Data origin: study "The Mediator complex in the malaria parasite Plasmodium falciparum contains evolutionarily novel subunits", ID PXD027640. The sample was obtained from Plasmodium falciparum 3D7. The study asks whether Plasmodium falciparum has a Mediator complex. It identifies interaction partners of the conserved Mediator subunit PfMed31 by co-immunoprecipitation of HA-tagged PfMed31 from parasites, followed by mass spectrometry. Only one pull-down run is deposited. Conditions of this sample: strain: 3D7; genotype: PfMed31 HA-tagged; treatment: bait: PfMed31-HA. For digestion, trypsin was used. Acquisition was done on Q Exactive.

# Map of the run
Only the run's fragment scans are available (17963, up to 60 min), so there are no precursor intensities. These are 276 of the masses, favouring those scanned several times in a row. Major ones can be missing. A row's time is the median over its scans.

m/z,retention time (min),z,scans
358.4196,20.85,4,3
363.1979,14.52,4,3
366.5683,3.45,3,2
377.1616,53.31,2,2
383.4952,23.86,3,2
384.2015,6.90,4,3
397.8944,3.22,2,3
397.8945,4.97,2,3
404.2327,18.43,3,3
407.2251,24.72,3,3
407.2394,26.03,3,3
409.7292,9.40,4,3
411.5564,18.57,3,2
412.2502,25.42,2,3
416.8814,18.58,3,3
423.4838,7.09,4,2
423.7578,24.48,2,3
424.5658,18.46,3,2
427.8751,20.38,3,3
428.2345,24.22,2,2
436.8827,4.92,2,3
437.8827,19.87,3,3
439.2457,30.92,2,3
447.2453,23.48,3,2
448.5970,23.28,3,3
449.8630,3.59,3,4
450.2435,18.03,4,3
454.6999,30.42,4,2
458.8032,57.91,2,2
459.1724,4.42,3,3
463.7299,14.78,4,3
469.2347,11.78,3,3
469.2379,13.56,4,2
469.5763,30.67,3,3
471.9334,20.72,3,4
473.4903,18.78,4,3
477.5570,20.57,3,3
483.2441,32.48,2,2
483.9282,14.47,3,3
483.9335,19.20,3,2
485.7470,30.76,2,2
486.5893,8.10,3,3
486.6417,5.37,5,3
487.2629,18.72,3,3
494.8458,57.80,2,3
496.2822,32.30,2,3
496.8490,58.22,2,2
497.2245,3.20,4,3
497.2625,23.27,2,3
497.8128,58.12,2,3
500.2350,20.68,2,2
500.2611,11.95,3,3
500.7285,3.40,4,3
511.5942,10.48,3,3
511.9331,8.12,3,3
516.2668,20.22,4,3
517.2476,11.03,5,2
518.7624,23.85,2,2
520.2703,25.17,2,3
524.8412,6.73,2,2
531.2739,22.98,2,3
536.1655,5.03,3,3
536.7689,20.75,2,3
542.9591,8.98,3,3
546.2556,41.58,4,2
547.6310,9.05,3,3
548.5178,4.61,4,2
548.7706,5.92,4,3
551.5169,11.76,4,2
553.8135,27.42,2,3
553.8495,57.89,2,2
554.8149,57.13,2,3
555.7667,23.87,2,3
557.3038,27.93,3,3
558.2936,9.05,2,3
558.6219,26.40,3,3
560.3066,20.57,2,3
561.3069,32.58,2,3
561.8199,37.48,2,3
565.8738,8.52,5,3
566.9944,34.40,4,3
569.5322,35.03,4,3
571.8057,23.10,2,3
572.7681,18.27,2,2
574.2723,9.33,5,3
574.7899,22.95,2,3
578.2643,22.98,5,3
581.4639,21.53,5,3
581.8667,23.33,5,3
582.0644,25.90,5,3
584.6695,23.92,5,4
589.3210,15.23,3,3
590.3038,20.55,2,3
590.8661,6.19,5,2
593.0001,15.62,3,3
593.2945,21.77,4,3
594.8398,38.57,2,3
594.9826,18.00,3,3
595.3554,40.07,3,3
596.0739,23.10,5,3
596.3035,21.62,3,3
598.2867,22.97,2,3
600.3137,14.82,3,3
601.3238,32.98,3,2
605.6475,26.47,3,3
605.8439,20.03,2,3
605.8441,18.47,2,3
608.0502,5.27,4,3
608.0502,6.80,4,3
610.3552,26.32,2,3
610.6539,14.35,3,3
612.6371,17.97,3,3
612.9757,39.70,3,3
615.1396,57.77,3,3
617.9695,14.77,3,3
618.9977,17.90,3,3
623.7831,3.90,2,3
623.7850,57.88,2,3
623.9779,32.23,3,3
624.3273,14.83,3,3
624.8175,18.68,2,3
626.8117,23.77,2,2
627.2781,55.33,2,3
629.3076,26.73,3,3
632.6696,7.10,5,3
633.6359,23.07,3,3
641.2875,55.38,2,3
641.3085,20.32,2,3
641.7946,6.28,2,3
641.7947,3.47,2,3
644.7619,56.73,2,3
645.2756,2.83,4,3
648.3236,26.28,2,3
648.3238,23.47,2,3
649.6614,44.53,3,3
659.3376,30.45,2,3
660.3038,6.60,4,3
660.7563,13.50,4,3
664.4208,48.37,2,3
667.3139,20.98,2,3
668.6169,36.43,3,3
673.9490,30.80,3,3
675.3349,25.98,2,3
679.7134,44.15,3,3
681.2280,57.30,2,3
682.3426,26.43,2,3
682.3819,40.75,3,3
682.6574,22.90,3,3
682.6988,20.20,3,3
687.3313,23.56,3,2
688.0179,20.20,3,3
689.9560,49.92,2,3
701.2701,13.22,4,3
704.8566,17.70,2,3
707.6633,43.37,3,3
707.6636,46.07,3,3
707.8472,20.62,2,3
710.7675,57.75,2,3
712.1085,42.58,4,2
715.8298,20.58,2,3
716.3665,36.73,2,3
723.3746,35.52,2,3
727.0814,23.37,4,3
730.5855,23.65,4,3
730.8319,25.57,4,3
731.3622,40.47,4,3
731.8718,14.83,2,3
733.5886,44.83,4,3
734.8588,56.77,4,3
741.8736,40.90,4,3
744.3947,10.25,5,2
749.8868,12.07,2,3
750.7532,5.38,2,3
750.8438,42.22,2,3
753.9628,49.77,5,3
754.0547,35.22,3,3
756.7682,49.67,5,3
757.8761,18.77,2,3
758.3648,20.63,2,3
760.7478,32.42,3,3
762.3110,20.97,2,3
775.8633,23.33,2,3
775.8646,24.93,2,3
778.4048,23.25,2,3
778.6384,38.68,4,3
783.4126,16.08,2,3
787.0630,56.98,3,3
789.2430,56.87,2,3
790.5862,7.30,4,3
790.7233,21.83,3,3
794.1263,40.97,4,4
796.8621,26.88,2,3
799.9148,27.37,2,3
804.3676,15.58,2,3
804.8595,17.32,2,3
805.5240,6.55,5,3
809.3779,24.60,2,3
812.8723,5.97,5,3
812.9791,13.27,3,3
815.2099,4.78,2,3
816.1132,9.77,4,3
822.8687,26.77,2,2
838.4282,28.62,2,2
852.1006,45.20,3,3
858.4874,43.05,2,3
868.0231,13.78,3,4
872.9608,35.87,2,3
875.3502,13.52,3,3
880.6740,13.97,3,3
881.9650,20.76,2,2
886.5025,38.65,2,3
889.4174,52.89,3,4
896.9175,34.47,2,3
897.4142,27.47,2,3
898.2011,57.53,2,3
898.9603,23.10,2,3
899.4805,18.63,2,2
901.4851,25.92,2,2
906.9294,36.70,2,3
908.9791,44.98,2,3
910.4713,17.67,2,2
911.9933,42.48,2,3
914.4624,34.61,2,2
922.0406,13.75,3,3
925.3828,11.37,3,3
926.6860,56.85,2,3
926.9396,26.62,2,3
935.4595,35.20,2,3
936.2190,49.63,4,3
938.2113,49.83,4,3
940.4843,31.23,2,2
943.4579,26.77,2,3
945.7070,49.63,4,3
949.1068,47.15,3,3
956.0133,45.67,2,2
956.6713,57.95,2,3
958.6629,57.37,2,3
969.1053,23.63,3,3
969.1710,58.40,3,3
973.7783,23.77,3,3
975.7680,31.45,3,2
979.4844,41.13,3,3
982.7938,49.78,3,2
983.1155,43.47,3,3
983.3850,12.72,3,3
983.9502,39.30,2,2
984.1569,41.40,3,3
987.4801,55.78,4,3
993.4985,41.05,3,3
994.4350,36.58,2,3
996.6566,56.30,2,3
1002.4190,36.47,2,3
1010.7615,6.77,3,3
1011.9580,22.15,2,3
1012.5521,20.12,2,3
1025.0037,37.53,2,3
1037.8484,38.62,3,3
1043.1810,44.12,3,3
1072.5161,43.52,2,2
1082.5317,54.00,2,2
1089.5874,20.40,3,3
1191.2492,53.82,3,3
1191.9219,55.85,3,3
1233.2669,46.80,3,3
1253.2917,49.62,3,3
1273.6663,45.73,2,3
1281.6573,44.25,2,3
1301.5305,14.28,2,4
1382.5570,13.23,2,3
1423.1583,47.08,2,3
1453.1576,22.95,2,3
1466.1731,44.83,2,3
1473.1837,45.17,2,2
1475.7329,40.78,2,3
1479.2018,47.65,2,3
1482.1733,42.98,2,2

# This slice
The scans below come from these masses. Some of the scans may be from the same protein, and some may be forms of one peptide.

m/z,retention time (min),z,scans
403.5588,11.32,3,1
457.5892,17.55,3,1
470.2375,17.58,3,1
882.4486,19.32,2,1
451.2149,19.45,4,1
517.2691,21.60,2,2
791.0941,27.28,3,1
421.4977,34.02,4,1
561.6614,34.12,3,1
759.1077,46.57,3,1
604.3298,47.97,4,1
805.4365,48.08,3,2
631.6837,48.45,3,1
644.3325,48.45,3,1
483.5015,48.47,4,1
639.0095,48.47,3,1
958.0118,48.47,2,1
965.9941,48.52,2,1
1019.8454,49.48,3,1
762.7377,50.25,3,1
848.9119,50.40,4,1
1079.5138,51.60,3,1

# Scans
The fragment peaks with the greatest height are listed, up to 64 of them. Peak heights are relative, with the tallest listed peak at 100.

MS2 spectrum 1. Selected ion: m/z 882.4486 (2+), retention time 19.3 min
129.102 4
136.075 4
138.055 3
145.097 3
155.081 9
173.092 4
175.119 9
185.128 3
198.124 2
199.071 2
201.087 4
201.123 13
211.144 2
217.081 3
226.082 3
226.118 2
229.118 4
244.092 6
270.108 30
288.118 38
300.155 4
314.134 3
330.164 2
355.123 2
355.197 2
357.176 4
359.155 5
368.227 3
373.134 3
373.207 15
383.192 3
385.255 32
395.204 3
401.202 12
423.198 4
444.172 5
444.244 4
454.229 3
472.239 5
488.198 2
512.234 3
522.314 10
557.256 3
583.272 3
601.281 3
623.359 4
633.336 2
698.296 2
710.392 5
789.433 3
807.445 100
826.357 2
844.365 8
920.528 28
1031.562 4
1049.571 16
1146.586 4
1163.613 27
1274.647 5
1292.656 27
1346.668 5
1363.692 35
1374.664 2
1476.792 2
Possible sequences: {"ATDIAENELPSTHPIR": "near certain, 99%"}
From: 14-3-3 protein I (14-3-3I, C0H4V6)
Explained peaks: y7 807.445 | b3 288.118 | y12 1363.692 | y3 385.255 | b3-H2O 270.108 | y8 920.528 | y10 1163.613 | y11 1292.656 | y9 1049.571 | a4 373.207 | internal DI-CO 201.123 | b4 401.202 | y4 522.314 | b2-H2O 155.081 | y1 175.119 | b8 844.365 | internal EN 244.092 | y6 710.392 | b5 472.239 | y12-NH3 1346.668 | y11-H2O 1274.647 | internal AENE 444.172 | b2 173.092 | internal DI 229.118 | a5 444.244 | internal DIA 300.155 | y5 623.359 | internal AE 201.087 | y9-H2O 1031.562 | internal NEL 357.176 | y10-NH3 1146.586 | internal PSTH 423.198 | y7-H2O 789.433 | internal EN-H2O 226.082 | b6-H2O 583.272 | y3-NH3 368.227 | b4-H2O 383.192 | internal ENE 373.134 | internal TD 217.081 | internal IA 185.128 | b6 601.281 | b5-H2O 454.229 | a2 145.097 | b7-NH3 698.296 | internal TDI 330.164 | internal PSTHPI 633.336 | internal TD-H2O 199.071 | internal ENE-H2O 355.123 | internal LP 211.144 | b8-H2O 826.357

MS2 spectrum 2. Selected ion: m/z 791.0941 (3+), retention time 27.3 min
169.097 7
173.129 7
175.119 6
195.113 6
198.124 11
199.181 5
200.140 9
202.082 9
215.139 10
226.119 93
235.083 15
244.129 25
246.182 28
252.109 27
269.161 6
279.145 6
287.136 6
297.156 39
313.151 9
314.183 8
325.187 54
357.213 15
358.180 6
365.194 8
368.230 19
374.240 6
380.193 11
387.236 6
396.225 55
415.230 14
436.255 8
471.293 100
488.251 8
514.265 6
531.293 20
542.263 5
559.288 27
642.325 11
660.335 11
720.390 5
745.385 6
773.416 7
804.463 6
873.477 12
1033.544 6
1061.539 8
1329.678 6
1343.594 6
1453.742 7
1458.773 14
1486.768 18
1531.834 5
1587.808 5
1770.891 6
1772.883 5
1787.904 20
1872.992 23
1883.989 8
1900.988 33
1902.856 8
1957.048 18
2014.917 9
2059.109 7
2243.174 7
Possible sequences: {"KGQTPSQIGATLRDNYGIPQVK": "very likely, 90%"}
From: 40S ribosomal protein S15 (PF3D7_1358800, Q8IDB0)
Explained peaks: y4 471.293 | internal GIPQ 396.225 | internal PQV 325.187 | b3-NH3 297.156 | b18 1900.988 | y2 246.182 | a18 1872.992 | b17 1787.904 | y18 1957.048 | y3-NH3 357.213 | b4 415.230 | internal PSQ 313.151 | b3 314.183 | b2-NH3 169.097 | y21 2243.174 | b17-NH3 1770.891 | y7 804.463 | y3 374.240 | internal GQT 287.136 | a4 387.236 | y14 1531.834

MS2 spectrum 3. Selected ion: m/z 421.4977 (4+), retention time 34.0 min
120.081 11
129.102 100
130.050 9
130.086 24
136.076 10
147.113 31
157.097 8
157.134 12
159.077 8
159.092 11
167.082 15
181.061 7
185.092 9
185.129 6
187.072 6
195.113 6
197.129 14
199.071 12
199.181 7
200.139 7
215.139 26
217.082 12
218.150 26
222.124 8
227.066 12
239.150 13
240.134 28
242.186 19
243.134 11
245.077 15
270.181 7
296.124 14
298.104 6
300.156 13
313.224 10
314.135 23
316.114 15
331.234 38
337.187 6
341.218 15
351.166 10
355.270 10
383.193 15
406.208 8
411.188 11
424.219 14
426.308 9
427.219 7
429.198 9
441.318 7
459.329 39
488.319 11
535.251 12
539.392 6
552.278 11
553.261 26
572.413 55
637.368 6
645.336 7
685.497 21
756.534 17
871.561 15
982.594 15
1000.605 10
Possible sequences: {"QKPSEIEDAIIKLAK": "near certain, 99%"}
From: 40S ribosomal protein S15 (PF3D7_1358800, Q8IDB0)
Explained peaks: y1-H2O 129.102 | y5 572.413 | y4 459.329 | y3 331.234 | y1 147.113 | b2-NH3 240.134 | b5-NH3 553.261 | internal EI-CO 215.139 | y2 218.150 | y1-NH3 130.086 | internal PSE 314.135 | y6 685.497 | internal IK 242.186 | y7 756.534 | internal EDA 316.114 | internal ED 245.077 | y8 871.561 | y9-H2O 982.594 | internal PS-H2O 167.082 | b4-NH3 424.219 | internal PSE-H2O 296.124 | b2-H2O 239.150 | internal DAI 300.156 | internal ED-H2O 227.066 | internal AI-CO 157.134 | internal SE-H2O 199.071 | internal SE 217.082 | internal EI 243.134 | b2-H2O 2+ 120.081 | b5-H2O 552.278 | y9 1000.605 | y3-H2O 313.224 | internal IIK 355.270 | internal PS 185.092 | internal IEDA 429.198 | internal AIIK 426.308 | internal DA-CO 159.077 | internal PS-CO 157.097 | internal PSEI 427.219 | y4-H2O 441.318 | y2-H2O 200.139 | internal AI 185.129 | internal EDA-H2O 298.104 | b3-NH3 337.187 | internal DA 187.072

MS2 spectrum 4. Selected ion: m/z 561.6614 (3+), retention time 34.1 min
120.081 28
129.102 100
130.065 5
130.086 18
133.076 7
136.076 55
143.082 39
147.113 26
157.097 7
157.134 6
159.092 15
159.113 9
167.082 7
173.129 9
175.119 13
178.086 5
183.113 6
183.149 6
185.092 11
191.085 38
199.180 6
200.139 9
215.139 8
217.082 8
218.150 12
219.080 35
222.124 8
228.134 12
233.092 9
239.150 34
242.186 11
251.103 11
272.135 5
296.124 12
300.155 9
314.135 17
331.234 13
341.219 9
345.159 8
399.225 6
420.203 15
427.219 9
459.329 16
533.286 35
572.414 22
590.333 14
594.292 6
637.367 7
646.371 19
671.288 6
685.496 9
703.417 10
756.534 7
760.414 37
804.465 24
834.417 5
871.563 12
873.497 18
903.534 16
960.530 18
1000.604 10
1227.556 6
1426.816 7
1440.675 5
The same neutral mass as scan 3, in a different charge state and at about the same time. Recurring here: scan 3's y2, y3, y4, y5, y6, y7, y8 and y9.
Possible sequences: {"QKPSEIEDAIIKLAK": "near certain, 99%"}
From: 40S ribosomal protein S15 (PF3D7_1358800, Q8IDB0)
Explained peaks: y1-H2O 129.102 | b2-H2O 239.150 | b2-H2O 2+ 120.081 | y1 147.113 | y5 572.414 | y1-NH3 130.086 | internal PSE 314.135 | y4 459.329 | y3 331.234 | internal PSE-H2O 296.124 | y8 871.563 | y2 218.150 | y9 1000.604 | internal DAI 300.155 | y6 685.496 | y2-H2O 200.139 | internal PSEI 427.219 | y7 756.534 | y13 1426.816 | internal PSEIED 671.288

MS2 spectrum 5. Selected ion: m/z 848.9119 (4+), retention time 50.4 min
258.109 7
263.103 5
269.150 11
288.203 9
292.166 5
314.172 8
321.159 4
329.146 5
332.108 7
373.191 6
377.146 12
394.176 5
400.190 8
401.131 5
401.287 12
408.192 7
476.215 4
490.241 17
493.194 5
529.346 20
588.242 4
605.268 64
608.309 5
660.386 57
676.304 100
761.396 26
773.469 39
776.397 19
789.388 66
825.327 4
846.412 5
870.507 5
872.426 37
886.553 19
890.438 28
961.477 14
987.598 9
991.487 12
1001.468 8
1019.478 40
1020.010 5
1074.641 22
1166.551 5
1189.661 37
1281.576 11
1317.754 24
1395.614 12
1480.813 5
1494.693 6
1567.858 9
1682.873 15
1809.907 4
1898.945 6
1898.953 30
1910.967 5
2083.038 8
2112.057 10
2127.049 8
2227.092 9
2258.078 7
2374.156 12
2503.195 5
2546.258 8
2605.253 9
Possible sequences: {"RAFDDAITEFDNVSEDSYKDSTLIMQLLR": "near certain, 99%"}
From: 14-3-3 protein I (14-3-3I, C0H4V6)
Explained peaks: b6 676.304 | b7 789.388 | b5 605.268 | y5 660.386 | b9 1019.478 | y6 773.469 | b8-H2O 872.426 | y10 1189.661 | y16 1898.953 | b8 890.438 | a7 761.396 | y11 1317.754 | y9 1074.641 | y4 529.346 | y7 886.553 | b4 490.241 | y14 1682.873 | y20 2374.156 | b12 1395.614 | y3 401.287 | a9 991.487 | internal FDN 377.146 | b11 1281.576 | y18 2112.057 | y2 288.203 | y19 2227.092 | y8 987.598 | y13 1567.858 | b9-H2O 1001.468 | internal SED 332.108 | b13 1494.693 | internal IMQ 373.191 | b10 1166.551 | internal DNV 329.146 | internal FD 263.103 | internal TEFD 493.194 | y12 1480.813 | y21 2503.195 | internal YK 292.166 | internal FDNV 476.215 | b5-NH3 588.242

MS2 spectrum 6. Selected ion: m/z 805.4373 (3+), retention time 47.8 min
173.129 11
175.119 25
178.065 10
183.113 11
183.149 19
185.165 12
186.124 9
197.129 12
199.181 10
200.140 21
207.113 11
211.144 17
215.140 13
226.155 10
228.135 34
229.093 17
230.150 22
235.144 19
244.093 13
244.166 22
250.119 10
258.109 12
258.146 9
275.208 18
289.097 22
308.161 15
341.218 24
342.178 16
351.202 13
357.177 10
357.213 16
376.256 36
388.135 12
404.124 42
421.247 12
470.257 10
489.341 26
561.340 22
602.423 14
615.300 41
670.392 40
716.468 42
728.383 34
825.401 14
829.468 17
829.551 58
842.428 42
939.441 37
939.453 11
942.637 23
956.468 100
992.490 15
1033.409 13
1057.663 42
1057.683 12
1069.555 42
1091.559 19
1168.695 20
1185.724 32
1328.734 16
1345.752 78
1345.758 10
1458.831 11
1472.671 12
Possible sequences: {"KVEEELNNIC[+57.0215]QDILNLLTKK": "near certain, 99%"}
From: 14-3-3 protein I (14-3-3I, C0H4V6)
Explained peaks: b8 956.468 | y11 1345.752 | y7 829.551 | y6 716.468 | b9 1069.555 | internal C[+57.0215]QD 404.124 | b7 842.428 | y9 1057.663 | b5 615.300 | b8-NH3 939.441 | y3 376.256 | internal LN 228.135 | b6 728.383 | y10 1185.724 | y4 489.341 | internal ILN 341.218 | y8 942.637 | internal TK 230.150 | internal C[+57.0215]Q 289.097 | internal LN-CO 200.140 | y10-NH3 1168.695 | y2 275.208 | b2-NH3 211.144 | internal NN 229.093 | y11-NH3 1328.734 | internal LNN 342.178 | b3 357.213 | b7-NH3 825.401 | y5 602.423 | internal QD 244.093 | internal LT 215.140 | internal LT-H2O 197.129 | internal EEE 388.135 | b12 1472.671 | y12 1458.831 | internal ELN 357.177

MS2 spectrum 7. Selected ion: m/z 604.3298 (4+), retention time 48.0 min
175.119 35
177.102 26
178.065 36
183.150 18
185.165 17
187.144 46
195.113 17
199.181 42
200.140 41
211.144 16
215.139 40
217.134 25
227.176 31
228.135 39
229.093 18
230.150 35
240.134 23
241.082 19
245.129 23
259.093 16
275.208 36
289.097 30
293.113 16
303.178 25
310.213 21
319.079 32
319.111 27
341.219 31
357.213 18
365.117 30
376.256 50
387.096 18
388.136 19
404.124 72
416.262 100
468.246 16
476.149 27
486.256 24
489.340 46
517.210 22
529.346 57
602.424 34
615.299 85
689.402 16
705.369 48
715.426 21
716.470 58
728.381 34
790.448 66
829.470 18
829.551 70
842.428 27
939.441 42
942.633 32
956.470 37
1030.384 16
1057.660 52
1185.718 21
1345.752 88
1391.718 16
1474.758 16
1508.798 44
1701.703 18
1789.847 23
Same neutral mass as scan 6, at another charge and at about the same time. The peaks in common include scan 6's y4, y5, y6, y7, y8, y9, y10 and y11.
Possible sequences: {"KVEEELNNIC[+57.0215]QDILNLLTKK": "near certain, 99%"}
From: 14-3-3 protein I (14-3-3I, C0H4V6)
Explained peaks: y11 1345.752 | b5 615.299 | internal C[+57.0215]QD 404.124 | y7 829.551 | y6 716.470 | y9 1057.660 | y3 376.256 | y4 489.340 | b8-NH3 939.441 | b8 956.470 | y2 275.208 | b6 728.381 | y5 602.424 | y8 942.633 | internal ILN 341.219 | b7 842.428 | b4 486.256 | internal IC[+57.0215]QD 517.210 | y10 1185.718 | internal EEE 388.136 | b3 357.213 | b4-H2O 468.246 | b2-NH3 211.144

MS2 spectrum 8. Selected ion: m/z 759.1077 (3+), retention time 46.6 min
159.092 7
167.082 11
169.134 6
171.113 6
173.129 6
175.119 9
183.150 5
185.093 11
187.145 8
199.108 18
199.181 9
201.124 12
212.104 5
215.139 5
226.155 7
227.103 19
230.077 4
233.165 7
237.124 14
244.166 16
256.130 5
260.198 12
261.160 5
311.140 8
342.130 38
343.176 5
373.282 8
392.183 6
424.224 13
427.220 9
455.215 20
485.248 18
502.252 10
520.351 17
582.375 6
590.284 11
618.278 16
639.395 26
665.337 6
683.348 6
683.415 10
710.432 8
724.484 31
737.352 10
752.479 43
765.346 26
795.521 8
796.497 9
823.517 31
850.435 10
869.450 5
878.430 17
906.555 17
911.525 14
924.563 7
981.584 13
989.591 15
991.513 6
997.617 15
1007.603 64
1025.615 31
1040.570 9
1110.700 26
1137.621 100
Possible sequences: {"ILRAQGIATTIPEDLYFLIK": "near certain, 99%"}
From: 40S ribosomal protein S15 (PF3D7_1358800, Q8IDB0)
Explained peaks: y9 1137.621 | b10-H2O 1007.603 | b7 752.479 | internal PED 342.130 | b8 823.517 | a7 724.484 | b10 1025.615 | internal PEDLYF 765.346 | b6 639.395 | internal IPED 455.215 | internal PE 227.103 | internal PE-CO 199.108 | b9-H2O 906.555 | y4 520.351 | internal PEDLY 618.278 | a10 997.617 | y7 911.525 | internal LYF 424.224 | y2 260.198 | y5 683.415 | y8 1040.570 | y6 796.497 | a2 199.181 | y3 2+ 187.145 | internal YF 311.140 | y3 373.282 | a8 795.521 | internal FL-CO 233.165 | b9 924.563 | b5 582.375 | internal DLY 392.183 | internal GI 171.113 | internal FL 261.160 | internal TI 215.139

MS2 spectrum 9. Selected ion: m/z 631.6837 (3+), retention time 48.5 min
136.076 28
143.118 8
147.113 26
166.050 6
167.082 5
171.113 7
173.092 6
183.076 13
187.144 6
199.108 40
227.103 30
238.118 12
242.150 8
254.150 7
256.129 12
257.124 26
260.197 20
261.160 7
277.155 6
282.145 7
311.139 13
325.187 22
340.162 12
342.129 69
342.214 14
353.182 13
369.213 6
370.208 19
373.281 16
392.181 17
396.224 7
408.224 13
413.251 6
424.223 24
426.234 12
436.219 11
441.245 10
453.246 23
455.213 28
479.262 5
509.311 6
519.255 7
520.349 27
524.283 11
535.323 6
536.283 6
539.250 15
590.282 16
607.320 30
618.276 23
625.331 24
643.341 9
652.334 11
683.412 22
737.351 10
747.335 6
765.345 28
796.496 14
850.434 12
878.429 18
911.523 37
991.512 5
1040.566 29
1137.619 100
Against scan 8, the neutral mass is about 382.27 Da lighter. The peaks in common include that scan's y3, y3 2+, y4, y5, y6, y7, y8 and y9. Moved by the same mass: scan 8's b6 to 257.124 (b3 here), b7 to 370.208 (b4 here), b8 to 441.245 (b5 here), b10 to 643.341 (b7 here).
Possible sequences: {"AQGIATTIPEDLYFLIK": "near certain, 99%"}
From: 40S ribosomal protein S15 (PF3D7_1358800, Q8IDB0)
Explained peaks: y9 1137.619 | internal PED 342.129 | internal PE-CO 199.108 | y7 911.523 | internal PE 227.103 | y8 1040.566 | Imm-Y 136.076 | internal IPED 455.213 | internal PEDLYF 765.345 | y4 520.349 | y1 147.113 | b3 257.124 | b5-NH3 424.223 | b7-H2O 625.331 | internal PEDLY 618.276 | y5 683.412 | y2 260.197 | b4 370.208 | internal DLY 392.181 | y3 373.281 | internal DLYF 539.250 | y6 796.496 | a4 342.214 | b2-NH3 183.076 | internal YF 311.139 | b4-NH3 353.182 | b6-H2O 524.283 | b5 441.245 | b7 643.341 | internal GIA 242.150 | internal GI-CO 143.118 | internal GI 171.113 | internal FL 261.160 | y3 2+ 187.144 | internal LY 277.155 | a5 413.251 | internal AT 173.092

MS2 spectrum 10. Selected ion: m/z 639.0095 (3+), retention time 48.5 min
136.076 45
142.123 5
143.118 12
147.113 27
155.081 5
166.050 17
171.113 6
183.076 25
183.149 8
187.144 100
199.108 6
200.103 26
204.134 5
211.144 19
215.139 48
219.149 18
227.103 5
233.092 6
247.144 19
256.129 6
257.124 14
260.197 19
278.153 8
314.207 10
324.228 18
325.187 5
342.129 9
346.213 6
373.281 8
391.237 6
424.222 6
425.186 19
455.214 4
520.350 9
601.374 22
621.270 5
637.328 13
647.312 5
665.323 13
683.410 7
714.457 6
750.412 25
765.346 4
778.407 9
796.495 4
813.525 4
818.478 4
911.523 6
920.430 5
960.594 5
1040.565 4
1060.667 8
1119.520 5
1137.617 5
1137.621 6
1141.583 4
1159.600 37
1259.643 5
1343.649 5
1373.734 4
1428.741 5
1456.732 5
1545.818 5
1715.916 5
Possible sequences: not identified

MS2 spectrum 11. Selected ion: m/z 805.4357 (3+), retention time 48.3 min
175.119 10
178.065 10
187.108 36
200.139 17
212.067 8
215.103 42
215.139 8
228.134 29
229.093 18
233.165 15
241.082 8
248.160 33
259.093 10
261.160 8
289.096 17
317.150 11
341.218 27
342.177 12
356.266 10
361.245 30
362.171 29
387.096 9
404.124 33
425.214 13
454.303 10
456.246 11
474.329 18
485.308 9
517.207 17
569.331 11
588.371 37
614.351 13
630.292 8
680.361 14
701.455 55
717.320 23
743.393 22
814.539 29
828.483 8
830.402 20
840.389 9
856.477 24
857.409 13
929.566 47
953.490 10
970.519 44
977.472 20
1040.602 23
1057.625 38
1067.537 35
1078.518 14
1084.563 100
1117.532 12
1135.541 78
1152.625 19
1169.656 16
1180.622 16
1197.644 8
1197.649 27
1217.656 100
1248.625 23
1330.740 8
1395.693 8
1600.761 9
Possible sequences: {"KKVEEELNNIC[+57.0215]QDILNLLTK": "near certain, 99%"}
From: 14-3-3 protein I (14-3-3I, C0H4V6)
Explained peaks: b9 1084.563 | y10 1217.656 | y6 701.455 | y8 929.566 | b8 970.519 | y9 1057.625 | y5 588.371 | b9-NH3 1067.537 | internal C[+57.0215]QD 404.124 | y2 248.160 | y3 361.245 | y7 814.539 | internal LN 228.134 | b10 1197.649 | internal ILN 341.218 | b7 856.477 | y9-NH3 1040.602 | b6 743.393 | internal NN 229.093 | y4 474.329 | internal LN-CO 200.139 | internal IC[+57.0215]QD 517.207 | internal C[+57.0215]Q 289.096 | b10-NH3 1180.622 | a10 1169.656 | b5 614.351 | internal LNN 342.177 | internal DILN 456.246 | internal EE 259.093 | b8-NH3 953.490 | internal ILNL 454.303 | b3 356.266 | b4 485.308 | b13 1600.761 | internal LT 215.139 | y11 1330.740 | internal EE-H2O 241.082 | a7 828.483
Likely co-fragmented peptide: DVFLGTFLYEYSR (2+), giving y1 175.119 | b2 215.103 | b3 362.171 | y3 425.214 | y5 717.320 | y6 830.402 | y7 977.472 | y8 1078.518 | y9 1135.541 | y10 1248.625 | y11 1395.693

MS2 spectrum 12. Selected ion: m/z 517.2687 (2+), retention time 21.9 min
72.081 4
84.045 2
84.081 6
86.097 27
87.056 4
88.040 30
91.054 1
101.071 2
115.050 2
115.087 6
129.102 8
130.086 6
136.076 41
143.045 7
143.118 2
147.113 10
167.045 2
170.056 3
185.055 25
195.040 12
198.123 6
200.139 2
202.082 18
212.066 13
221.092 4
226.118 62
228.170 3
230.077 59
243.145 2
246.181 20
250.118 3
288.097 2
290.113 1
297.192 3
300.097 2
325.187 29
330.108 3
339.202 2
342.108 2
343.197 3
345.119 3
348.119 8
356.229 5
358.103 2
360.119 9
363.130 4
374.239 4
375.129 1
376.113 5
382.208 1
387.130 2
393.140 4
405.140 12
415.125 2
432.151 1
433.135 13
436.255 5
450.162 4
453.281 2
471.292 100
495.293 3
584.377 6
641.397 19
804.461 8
Relative to scan 2, this peptide measures about 1337.74 Da lighter. The peaks in common include scan 2's y2, y3, y4 and y7. Moved by the same mass: scan 2's b17 to 450.162 (b4 here).
Possible sequences: {"DNYGIPQVK": "near certain, 99%"}
From: 40S ribosomal protein S15 (PF3D7_1358800, Q8IDB0)
Explained peaks: y4 471.292 | internal PQ 226.118 | b2 230.077 | Imm-Y 136.076 | a1 88.040 | internal PQV 325.187 | Imm-L/I 86.097 | y2 246.181 | y6 641.397 | a2 202.082 | b2-H2O 212.066 | b4-NH3 433.135 | y1 147.113 | y1-H2O 129.102 | y7 804.461 | y1-NH3 130.086 | internal PQ-CO 198.123 | y5 584.377 | Imm-K-NH3 84.081 | b3-NH3 376.113 | y3-H2O 356.229 | b4 450.162 | y3 374.239 | Imm-N 87.056 | Imm-V 72.081 | b3 393.140 | internal YG 221.092 | y2-H2O 228.170 | y4-H2O 453.281 | Imm-Q-NH3 84.045 | Imm-Q 101.071 | internal IPQ 339.202 | b3-H2O 375.129 | b4-H2O 432.151

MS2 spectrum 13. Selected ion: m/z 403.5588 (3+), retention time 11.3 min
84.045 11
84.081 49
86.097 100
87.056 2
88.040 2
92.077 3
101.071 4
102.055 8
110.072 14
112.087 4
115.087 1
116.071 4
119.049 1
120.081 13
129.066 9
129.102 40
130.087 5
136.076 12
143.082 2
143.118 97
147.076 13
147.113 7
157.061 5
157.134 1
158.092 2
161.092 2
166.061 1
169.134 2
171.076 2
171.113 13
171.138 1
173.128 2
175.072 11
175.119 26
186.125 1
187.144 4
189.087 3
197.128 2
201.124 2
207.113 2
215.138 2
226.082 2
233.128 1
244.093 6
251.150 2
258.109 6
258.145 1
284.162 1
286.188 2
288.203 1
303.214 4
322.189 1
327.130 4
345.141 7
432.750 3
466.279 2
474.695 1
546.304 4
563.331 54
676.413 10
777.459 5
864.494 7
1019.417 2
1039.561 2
Possible sequences: {"GISSSTLPYKR": "near certain, 99%"}
From: 40S ribosomal protein S15 (PF3D7_1358800, Q8IDB0)
Explained peaks: Imm-L/I 86.097 | a2 143.118 | y4 563.331 | Imm-K-NH3 84.081 | y1 175.119 | b2 171.113 | internal SS-CO 147.076 | Imm-Y 136.076 | internal SS 175.072 | y5 676.413 | y7 864.494 | y6 777.459 | internal SS-H2O 157.061 | internal TL-CO 187.144 | y2 303.214 | Imm-R-NH3 112.087 | y4-NH3 546.304 | internal ST 189.087 | y7 2+ 432.750 | internal TL 215.138 | y3 466.279 | y2-NH3 286.188 | internal IS-CO 173.128 | internal ST-H2O 171.076 | internal TL-H2O 197.128 | internal IS 201.124 | y1-NH3 158.092 | internal ST-CO 161.092 | b3 258.145

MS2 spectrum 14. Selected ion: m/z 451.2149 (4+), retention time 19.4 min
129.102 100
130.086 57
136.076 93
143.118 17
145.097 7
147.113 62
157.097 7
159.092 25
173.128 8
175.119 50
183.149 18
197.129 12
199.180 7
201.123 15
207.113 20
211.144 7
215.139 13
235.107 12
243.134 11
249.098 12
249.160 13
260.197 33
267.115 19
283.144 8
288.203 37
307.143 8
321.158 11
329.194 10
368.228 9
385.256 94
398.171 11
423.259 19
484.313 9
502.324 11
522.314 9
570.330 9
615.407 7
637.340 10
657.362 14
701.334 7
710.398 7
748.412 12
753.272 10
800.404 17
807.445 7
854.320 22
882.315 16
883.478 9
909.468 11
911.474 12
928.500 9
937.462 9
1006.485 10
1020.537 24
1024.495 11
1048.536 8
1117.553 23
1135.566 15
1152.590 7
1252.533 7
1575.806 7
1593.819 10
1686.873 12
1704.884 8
Compared with scan 1, this peptide measures about 37.95 Da heavier. Recurring here: that scan's y1, y3, y4, y6 and y7. Shifted by that mass: scan 1's b8 to 882.315.
Possible sequences: {"ATDIAENELPSTHPIR and a calcium ion in place of two protons (+37.947 Da), position not fixed by the fragments": "very likely, 90%"}
From: 14-3-3 protein I (14-3-3I, C0H4V6)
Explained peaks: y3 385.256 | y1 175.119 | y2 288.203 | a8 854.320 | b8 882.315 | b7 753.272 | y4 522.314 | y3-NH3 368.228 | y6 710.398 | a2 145.097 | y7 807.445

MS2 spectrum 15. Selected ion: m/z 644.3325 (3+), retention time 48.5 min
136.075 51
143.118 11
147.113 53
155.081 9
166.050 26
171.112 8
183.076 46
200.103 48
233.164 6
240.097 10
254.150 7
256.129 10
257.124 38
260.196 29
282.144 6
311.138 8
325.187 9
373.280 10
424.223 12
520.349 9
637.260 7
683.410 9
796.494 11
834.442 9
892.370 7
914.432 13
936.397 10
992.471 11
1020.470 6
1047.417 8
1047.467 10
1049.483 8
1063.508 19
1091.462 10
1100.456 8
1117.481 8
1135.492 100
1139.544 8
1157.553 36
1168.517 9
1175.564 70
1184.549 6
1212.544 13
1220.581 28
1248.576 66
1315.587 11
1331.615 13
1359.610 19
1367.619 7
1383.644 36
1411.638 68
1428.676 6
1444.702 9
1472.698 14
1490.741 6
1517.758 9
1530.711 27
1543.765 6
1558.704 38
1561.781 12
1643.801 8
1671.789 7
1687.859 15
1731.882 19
Relative to scan 9, this peptide measures about 37.95 Da heavier. Recurring here: that scan's b3, y1, y2, y3, y4, y5 and y6. Shifted by that mass: that scan's y9 to 1175.564.
Possible sequences: {"AQGIATTIPEDLYFLIK and a calcium ion in place of two protons (+37.947 Da), position not fixed by the fragments": "very likely, 90%"}
From: 40S ribosomal protein S15 (PF3D7_1358800, Q8IDB0)
Explained peaks: b11 1135.492 | y9 1175.564 | b13 1411.638 | b12 1248.576 | y1 147.113 | Imm-Y 136.075 | b2 200.103 | b2-NH3 183.076 | b14 1558.704 | b3 257.124 | a13 1383.644 | y9-H2O 1157.553 | y2 260.196 | a12 1220.581 | a14 1530.711 | y15 1731.882 | b5-NH3 424.223 | y13 1561.781 | internal GI-CO 143.118 | a10 992.471 | y6 796.494 | y3 373.280 | b3-NH3 240.097 | y5 683.410 | y4 520.349 | b11-H2O 1117.481 | internal GI 171.112 | internal YF 311.138 | a15 1643.801 | b15 1671.789 | b10 1020.470 | y12 1490.741 | y13-H2O 1543.765

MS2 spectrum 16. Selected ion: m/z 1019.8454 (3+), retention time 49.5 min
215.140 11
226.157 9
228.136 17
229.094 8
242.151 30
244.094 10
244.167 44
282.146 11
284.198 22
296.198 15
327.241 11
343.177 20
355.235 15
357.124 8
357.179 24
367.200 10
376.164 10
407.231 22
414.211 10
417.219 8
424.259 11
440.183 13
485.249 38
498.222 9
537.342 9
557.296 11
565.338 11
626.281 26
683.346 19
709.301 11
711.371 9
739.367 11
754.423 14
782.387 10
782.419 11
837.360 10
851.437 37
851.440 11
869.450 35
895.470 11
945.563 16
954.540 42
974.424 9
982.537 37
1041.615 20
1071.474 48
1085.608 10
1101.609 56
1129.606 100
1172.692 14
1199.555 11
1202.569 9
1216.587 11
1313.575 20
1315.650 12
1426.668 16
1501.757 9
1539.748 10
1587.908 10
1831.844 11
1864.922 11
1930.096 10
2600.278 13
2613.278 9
Possible sequences: {"LGLALNYSVFFYEILNQPHQAC[+57.0215]EMAK picked at isotope +1": "very likely, 85%", "another sequence or form": "long shot, 15%"}
From: 14-3-3 protein I (14-3-3I, C0H4V6)
Explained peaks: y9 1071.474 | b3 284.198 | y11 1313.575 | y12 1426.668 | b4 355.235 | a4 327.241 | y6 709.301 | b6-NH3 565.338 | y15 1831.844 | y7 837.360 | y13 1539.748 | y8 974.424

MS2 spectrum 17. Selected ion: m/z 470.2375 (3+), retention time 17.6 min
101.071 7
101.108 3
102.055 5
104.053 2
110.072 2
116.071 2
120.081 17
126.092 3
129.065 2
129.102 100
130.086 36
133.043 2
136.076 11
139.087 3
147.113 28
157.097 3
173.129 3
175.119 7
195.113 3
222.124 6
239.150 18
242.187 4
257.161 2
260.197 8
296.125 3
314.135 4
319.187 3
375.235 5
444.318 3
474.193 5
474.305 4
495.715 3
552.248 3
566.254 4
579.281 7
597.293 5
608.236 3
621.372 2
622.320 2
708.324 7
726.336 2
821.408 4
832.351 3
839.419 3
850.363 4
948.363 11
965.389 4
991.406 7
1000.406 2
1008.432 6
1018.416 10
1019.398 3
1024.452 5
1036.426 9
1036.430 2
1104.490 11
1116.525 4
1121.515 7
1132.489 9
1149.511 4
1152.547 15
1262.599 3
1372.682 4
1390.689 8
Relative to scan 4, this peptide measures about 274.27 Da lighter. Recurring here: scan 4's y1. Moved by the same mass: scan 4's y9 to 726.336 (y6 here), y13 to 1152.547 (y10 here).
Possible sequences: {"QKPSEIEDAIIK and a calcium ion in place of two protons (+37.947 Da), position not fixed by the fragments": "very likely, 90%"}
From: 40S ribosomal protein S15 (PF3D7_1358800, Q8IDB0)
Explained peaks: y1-H2O 129.102 | y1-NH3 130.086 | y1 147.113 | b2-H2O 239.150 | b2-H2O 2+ 120.081 | y10 1152.547 | b8-NH3 948.363 | b9-H2O 1018.416 | b9 1036.426 | b10-NH3 1132.489 | y2 260.197 | y6-H2O 708.324 | a10 1121.515 | a1 101.071 | a9 1008.432 | Imm-E 102.055 | b8-H2O 2+ 474.193 | internal PSE 314.135 | b7 850.363 | b8 965.389 | b10-H2O 2+ 566.254 | y7-H2O 821.408 | y2-H2O 242.187 | b10 1149.511 | y7 839.419 | b11 1262.599 | y4 444.318 | internal PSE-H2O 296.125 | b7-H2O 832.351 | b9-NH3 1019.398 | Imm-K 101.108 | b2 257.161 | y6 726.336

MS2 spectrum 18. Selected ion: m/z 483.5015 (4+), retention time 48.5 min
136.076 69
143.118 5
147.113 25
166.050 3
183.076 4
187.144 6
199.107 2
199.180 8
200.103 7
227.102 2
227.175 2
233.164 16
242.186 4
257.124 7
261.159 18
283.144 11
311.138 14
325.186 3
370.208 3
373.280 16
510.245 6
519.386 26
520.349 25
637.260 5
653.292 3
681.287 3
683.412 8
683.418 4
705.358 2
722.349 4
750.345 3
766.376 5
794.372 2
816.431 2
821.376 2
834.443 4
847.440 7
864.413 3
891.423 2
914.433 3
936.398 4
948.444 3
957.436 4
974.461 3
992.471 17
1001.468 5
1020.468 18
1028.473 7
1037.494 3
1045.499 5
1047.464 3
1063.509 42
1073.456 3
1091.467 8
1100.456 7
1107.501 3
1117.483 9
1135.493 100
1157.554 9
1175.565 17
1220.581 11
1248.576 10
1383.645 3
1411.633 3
Possible sequences: unknown

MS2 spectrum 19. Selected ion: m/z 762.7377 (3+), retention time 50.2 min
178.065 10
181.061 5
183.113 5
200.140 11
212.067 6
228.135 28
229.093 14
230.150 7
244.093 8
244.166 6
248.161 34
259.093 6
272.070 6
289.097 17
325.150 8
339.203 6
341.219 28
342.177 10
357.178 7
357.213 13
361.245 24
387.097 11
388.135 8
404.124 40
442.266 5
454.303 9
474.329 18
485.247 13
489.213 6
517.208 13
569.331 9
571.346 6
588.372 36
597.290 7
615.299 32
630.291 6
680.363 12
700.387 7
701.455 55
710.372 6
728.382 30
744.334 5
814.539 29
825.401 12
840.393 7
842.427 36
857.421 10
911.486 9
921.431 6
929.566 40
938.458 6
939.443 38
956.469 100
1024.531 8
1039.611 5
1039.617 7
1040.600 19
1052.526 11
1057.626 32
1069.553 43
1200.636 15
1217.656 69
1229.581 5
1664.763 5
Compared with scan 11, this peptide measures about 128.09 Da lighter. Recurring here: that scan's y3, y4, y5, y6, y7, y8, y9 and y10. Moved by the same mass: scan 11's b4 to 357.213 (b3 here), b6 to 615.299 (b5 here), b7 to 728.382 (b6 here), b8 to 842.427 (b7 here), b9 to 956.469 (b8 here).
Possible sequences: {"KVEEELNNIC[+57.0215]QDILNLLTK": "near certain, 99%"}
From: 14-3-3 protein I (14-3-3I, C0H4V6)
Explained peaks: b8 956.469 | y10 1217.656 | y6 701.455 | b9 1069.553 | internal C[+57.0215]QD 404.124 | y8 929.566 | b8-NH3 939.443 | y5 588.372 | b7 842.427 | y2 248.161 | y9 1057.626 | b5 615.299 | b6 728.382 | y7 814.539 | internal LN 228.135 | internal ILN 341.219 | y3 361.245 | y9-NH3 1040.600 | y4 474.329 | internal C[+57.0215]Q 289.097 | y10-NH3 1200.636 | internal NN 229.093 | b3 357.213 | internal IC[+57.0215]QD 517.208 | b7-NH3 825.401 | b9-NH3 1052.526 | internal LN-CO 200.140 | internal LNN 342.177 | internal ILNL 454.303 | internal EEE 388.135 | internal QD 244.093 | y2-H2O 230.150 | internal ELN 357.178 | b5-H2O 597.290 | y9-H2O 1039.617 | a6 700.387 | y5-NH3 571.346 | b3-H2O 339.203 | b6-H2O 710.372 | b8-H2O 938.458 | internal EE 259.093 | b10 1229.581 | internal NLLT 442.266

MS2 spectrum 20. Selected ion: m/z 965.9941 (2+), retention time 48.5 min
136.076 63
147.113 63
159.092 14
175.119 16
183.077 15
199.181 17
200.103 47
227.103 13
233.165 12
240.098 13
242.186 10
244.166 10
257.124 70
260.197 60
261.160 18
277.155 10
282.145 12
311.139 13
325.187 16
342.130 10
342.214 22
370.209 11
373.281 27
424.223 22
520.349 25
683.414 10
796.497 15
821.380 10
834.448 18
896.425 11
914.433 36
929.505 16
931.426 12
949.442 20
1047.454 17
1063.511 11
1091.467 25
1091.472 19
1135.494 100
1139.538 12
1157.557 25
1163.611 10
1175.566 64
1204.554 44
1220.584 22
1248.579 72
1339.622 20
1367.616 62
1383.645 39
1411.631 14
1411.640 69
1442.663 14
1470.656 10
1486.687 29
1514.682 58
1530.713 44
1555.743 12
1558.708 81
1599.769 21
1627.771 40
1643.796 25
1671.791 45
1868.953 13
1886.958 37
Same neutral mass as scan 15, in a different charge state and at about the same time. Shared peaks include scan 15's b15, y1, y2, y3, y4, y5, y6 and y9.
Possible sequences: {"AQGIATTIPEDLYFLIK with a calcium ion in place of two protons (+37.947 Da); the site is not settled": "very likely, 90%"}
From: 40S ribosomal protein S15 (PF3D7_1358800, Q8IDB0)
Explained peaks: b11 1135.494 | b14 1558.708 | b12 1248.579 | b3 257.124 | b13 1411.640 | y9 1175.566 | Imm-Y 136.076 | y1 147.113 | y2 260.197 | b2 200.103 | b15 1671.791 | a14 1530.713 | a13 1383.645 | y3 373.281 | y4 520.349 | a15 1643.796 | y9-H2O 1157.557 | a12 1220.584 | a4 342.214 | b5-NH3 424.223 | internal FL 261.160 | y6 796.497 | b2-NH3 183.077 | b3-NH3 240.098 | internal YF 311.139 | internal FL-CO 233.165 | b4 370.209 | y5 683.414 | y2-H2O 242.186 | internal LY 277.155

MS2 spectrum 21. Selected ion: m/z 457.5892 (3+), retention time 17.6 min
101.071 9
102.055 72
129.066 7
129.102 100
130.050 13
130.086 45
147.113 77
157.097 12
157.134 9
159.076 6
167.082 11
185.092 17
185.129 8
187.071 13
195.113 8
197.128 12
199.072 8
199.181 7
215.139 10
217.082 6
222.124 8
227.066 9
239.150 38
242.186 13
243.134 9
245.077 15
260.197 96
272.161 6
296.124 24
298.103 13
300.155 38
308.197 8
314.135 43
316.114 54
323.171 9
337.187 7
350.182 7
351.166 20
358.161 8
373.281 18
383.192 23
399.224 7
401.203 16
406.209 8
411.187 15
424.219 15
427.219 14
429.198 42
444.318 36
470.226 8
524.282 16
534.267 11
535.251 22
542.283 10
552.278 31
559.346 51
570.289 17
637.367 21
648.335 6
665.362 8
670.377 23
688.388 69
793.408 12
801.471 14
Relative to scan 17, this peptide measures about 37.94 Da lighter. Recurring here: that scan's y1, y2 and y4. Moved by the same mass: scan 17's y6 to 688.388, y7 to 801.471.
Possible sequences: {"QKPSEIEDAIIK": "near certain, 99%"}
From: 40S ribosomal protein S15 (PF3D7_1358800, Q8IDB0)
Explained peaks: y1-H2O 129.102 | y2 260.197 | y1 147.113 | Imm-E 102.055 | y6 688.388 | internal EDA 316.114 | y5 559.346 | y1-NH3 130.086 | internal PSE 314.135 | internal IEDA 429.198 | b2-H2O 239.150 | internal DAI 300.155 | y4 444.318 | b5-H2O 552.278 | internal PSE-H2O 296.124 | y6-H2O 670.377 | y3 373.281 | b5 570.289 | b4-NH3 424.219 | internal PSEI 427.219 | y7 801.471 | internal EDA-H2O 298.103 | y2-H2O 242.186 | a1 101.071 | b6-H2O 665.362 | internal IED 358.161 | b3-NH3 337.187

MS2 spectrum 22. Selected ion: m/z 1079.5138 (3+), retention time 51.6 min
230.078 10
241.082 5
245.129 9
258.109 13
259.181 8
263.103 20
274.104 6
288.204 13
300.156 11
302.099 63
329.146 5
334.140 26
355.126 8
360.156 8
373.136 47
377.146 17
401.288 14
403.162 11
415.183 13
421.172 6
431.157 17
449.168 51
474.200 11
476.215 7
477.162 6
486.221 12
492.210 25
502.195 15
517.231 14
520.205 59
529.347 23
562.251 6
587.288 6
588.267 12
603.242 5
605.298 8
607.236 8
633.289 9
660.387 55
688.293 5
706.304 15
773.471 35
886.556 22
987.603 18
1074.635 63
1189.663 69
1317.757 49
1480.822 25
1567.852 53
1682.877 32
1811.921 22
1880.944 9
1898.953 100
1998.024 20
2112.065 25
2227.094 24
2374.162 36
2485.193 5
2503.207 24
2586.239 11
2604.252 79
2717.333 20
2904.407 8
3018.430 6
Relative to scan 5, the neutral mass is about 156.10 Da lighter. Recurring here: that scan's y12, y13, y14, y16, y18, y19, y20 and y21. Moved by the same mass: scan 5's b4 to 334.140 (b3 here), b5 to 449.168 (b4 here), b6 to 520.205 (b5 here), b7 to 633.289 (b6 here).
Possible sequences: {"AFDDAITEFDNVSEDSYKDSTLIMQLLR": "near certain, 99%"}
From: 14-3-3 protein I (14-3-3I, C0H4V6)
Explained peaks: y16 1898.953 | y22 2604.252 | y10 1189.663 | internal DDA 302.099 | y9 1074.635 | b5 520.205 | y5 660.387 | y13 1567.852 | b4 449.168 | y11 1317.757 | y20 2374.162 | y6 773.471 | y14 1682.877 | b3 334.140 | y18 2112.065 | a5 492.210 | y12 1480.822 | y21 2503.207 | y19 2227.094 | y4 529.347 | y7 886.556 | y15 1811.921 | internal FD 263.103 | y17 1998.024 | y23 2717.333 | y8 987.603 | internal FDN 377.146 | b4-H2O 431.157 | b5-H2O 502.195 | y3 401.288 | internal DDAI 415.183 | y2 288.204 | internal DAI 300.156 | y22-H2O 2586.239 | internal DN 230.078 | b6 633.289 | y16-H2O 1880.944 | a6 605.298 | internal FDNV 476.215 | y26 3018.430 | a4 421.172 | y21-H2O 2485.193 | internal DNV 329.146

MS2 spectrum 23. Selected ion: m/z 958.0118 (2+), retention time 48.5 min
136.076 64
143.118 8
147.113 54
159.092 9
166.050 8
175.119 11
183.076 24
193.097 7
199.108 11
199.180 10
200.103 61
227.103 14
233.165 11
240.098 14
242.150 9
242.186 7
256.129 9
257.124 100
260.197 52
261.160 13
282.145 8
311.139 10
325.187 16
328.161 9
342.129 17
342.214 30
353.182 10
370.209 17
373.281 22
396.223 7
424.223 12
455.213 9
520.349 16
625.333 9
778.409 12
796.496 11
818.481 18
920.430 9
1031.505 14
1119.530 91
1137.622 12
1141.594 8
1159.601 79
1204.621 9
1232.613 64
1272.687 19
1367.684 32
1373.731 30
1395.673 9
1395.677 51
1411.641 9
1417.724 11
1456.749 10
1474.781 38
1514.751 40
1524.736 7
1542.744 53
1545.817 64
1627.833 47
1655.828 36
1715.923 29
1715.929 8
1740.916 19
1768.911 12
Compared with scan 9, the neutral mass is about 21.98 Da heavier. Recurring here: that scan's b3, b4, y1, y2, y3, y4 and y6. Shifted by that mass: scan 9's y9 to 1159.601.
Possible sequences: {"AQGIATTIPEDLYFLIK and a sodium ion in place of a proton (+21.982 Da), position not fixed by the fragments": "very likely, 90%"}
From: 40S ribosomal protein S15 (PF3D7_1358800, Q8IDB0)
Explained peaks: b3 257.124 | b11 1119.530 | y9 1159.601 | y13 1545.817 | b12 1232.613 | Imm-Y 136.076 | b2 200.103 | y1 147.113 | b14 1542.744 | y2 260.197 | b13 1395.677 | a15 1627.833 | a14 1514.751 | y12 1474.781 | b15 1655.828 | a13 1367.684 | a4 342.214 | y11 1373.731 | y15 1715.923 | b2-NH3 183.076 | y3 373.281 | y10 1272.687 | a16 1740.916 | b4 370.209 | y4 520.349 | internal PE 227.103 | b3-NH3 240.098 | internal FL 261.160 | b5-NH3 424.223 | b16 1768.911 | y6 796.496 | internal FL-CO 233.165 | internal PE-CO 199.108 | b4-NH3 353.182 | internal YF 311.139 | a12 1204.621 | internal GIA 242.150 | b7-H2O 625.333 | y9-H2O 1141.594 | b14-H2O 1524.736 | y2-H2O 242.186

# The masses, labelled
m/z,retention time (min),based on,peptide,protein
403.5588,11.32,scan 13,GISSSTLPYKR,40S ribosomal protein S15 (Q8IDB0)
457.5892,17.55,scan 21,QKPSEIEDAIIK,40S ribosomal protein S15 (Q8IDB0)
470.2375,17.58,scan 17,QKPSEIEDAIIK with a calcium ion in place of two protons (+37.947 Da); the site is not settled,40S ribosomal protein S15 (Q8IDB0)
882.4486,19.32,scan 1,ATDIAENELPSTHPIR,14-3-3I
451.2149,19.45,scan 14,ATDIAENELPSTHPIR + a calcium ion in place of two protons (+37.947 Da) (site open),14-3-3I
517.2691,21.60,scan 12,DNYGIPQVK,40S ribosomal protein S15 (Q8IDB0)
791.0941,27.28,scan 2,KGQTPSQIGATLRDNYGIPQVK,40S ribosomal protein S15 (Q8IDB0)
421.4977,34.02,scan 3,QKPSEIEDAIIKLAK,40S ribosomal protein S15 (Q8IDB0)
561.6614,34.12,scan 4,QKPSEIEDAIIKLAK,40S ribosomal protein S15 (Q8IDB0)
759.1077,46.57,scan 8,ILRAQGIATTIPEDLYFLIK,40S ribosomal protein S15 (Q8IDB0)
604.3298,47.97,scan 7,KVEEELNNIC[+57.0215]QDILNLLTKK,14-3-3I
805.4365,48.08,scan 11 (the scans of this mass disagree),KKVEEELNNIC[+57.0215]QDILNLLTK,14-3-3I
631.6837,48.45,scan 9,AQGIATTIPEDLYFLIK,40S ribosomal protein S15 (Q8IDB0)
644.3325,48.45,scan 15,"AQGIATTIPEDLYFLIK, carrying a calcium ion in place of two protons (+37.947 Da) at an undetermined site",40S ribosomal protein S15 (Q8IDB0)
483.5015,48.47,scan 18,not assigned,-
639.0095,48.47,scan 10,not assigned,-
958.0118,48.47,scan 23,AQGIATTIPEDLYFLIK with a sodium ion in place of a proton (+21.982 Da) (unlocalised),40S ribosomal protein S15 (Q8IDB0)
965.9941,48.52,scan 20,"AQGIATTIPEDLYFLIK plus a calcium ion in place of two protons (+37.947 Da), site not determined",40S ribosomal protein S15 (Q8IDB0)
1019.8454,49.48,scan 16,LGLALNYSVFFYEILNQPHQAC[+57.0215]EMAK picked at isotope +1,14-3-3I
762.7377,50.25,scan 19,KVEEELNNIC[+57.0215]QDILNLLTK,14-3-3I
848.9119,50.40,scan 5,RAFDDAITEFDNVSEDSYKDSTLIMQLLR,14-3-3I
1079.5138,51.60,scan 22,AFDDAITEFDNVSEDSYKDSTLIMQLLR,14-3-3I

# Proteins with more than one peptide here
- Scans 1, 5, 6, 7, 11, 14, 16, 19 and 22: 7 peptides of 14-3-3 protein I (14-3-3I, C0H4V6). These scans cover residues 99-119 and 167-237 of its 262 residues.
- Scans 2, 3, 4, 8, 9, 12, 13, 15, 17, 20, 21 and 23: 7 peptides of 40S ribosomal protein S15 (PF3D7_1358800, Q8IDB0). These scans cover residues 10-20, 28-64 and 74-93 of its 151 residues.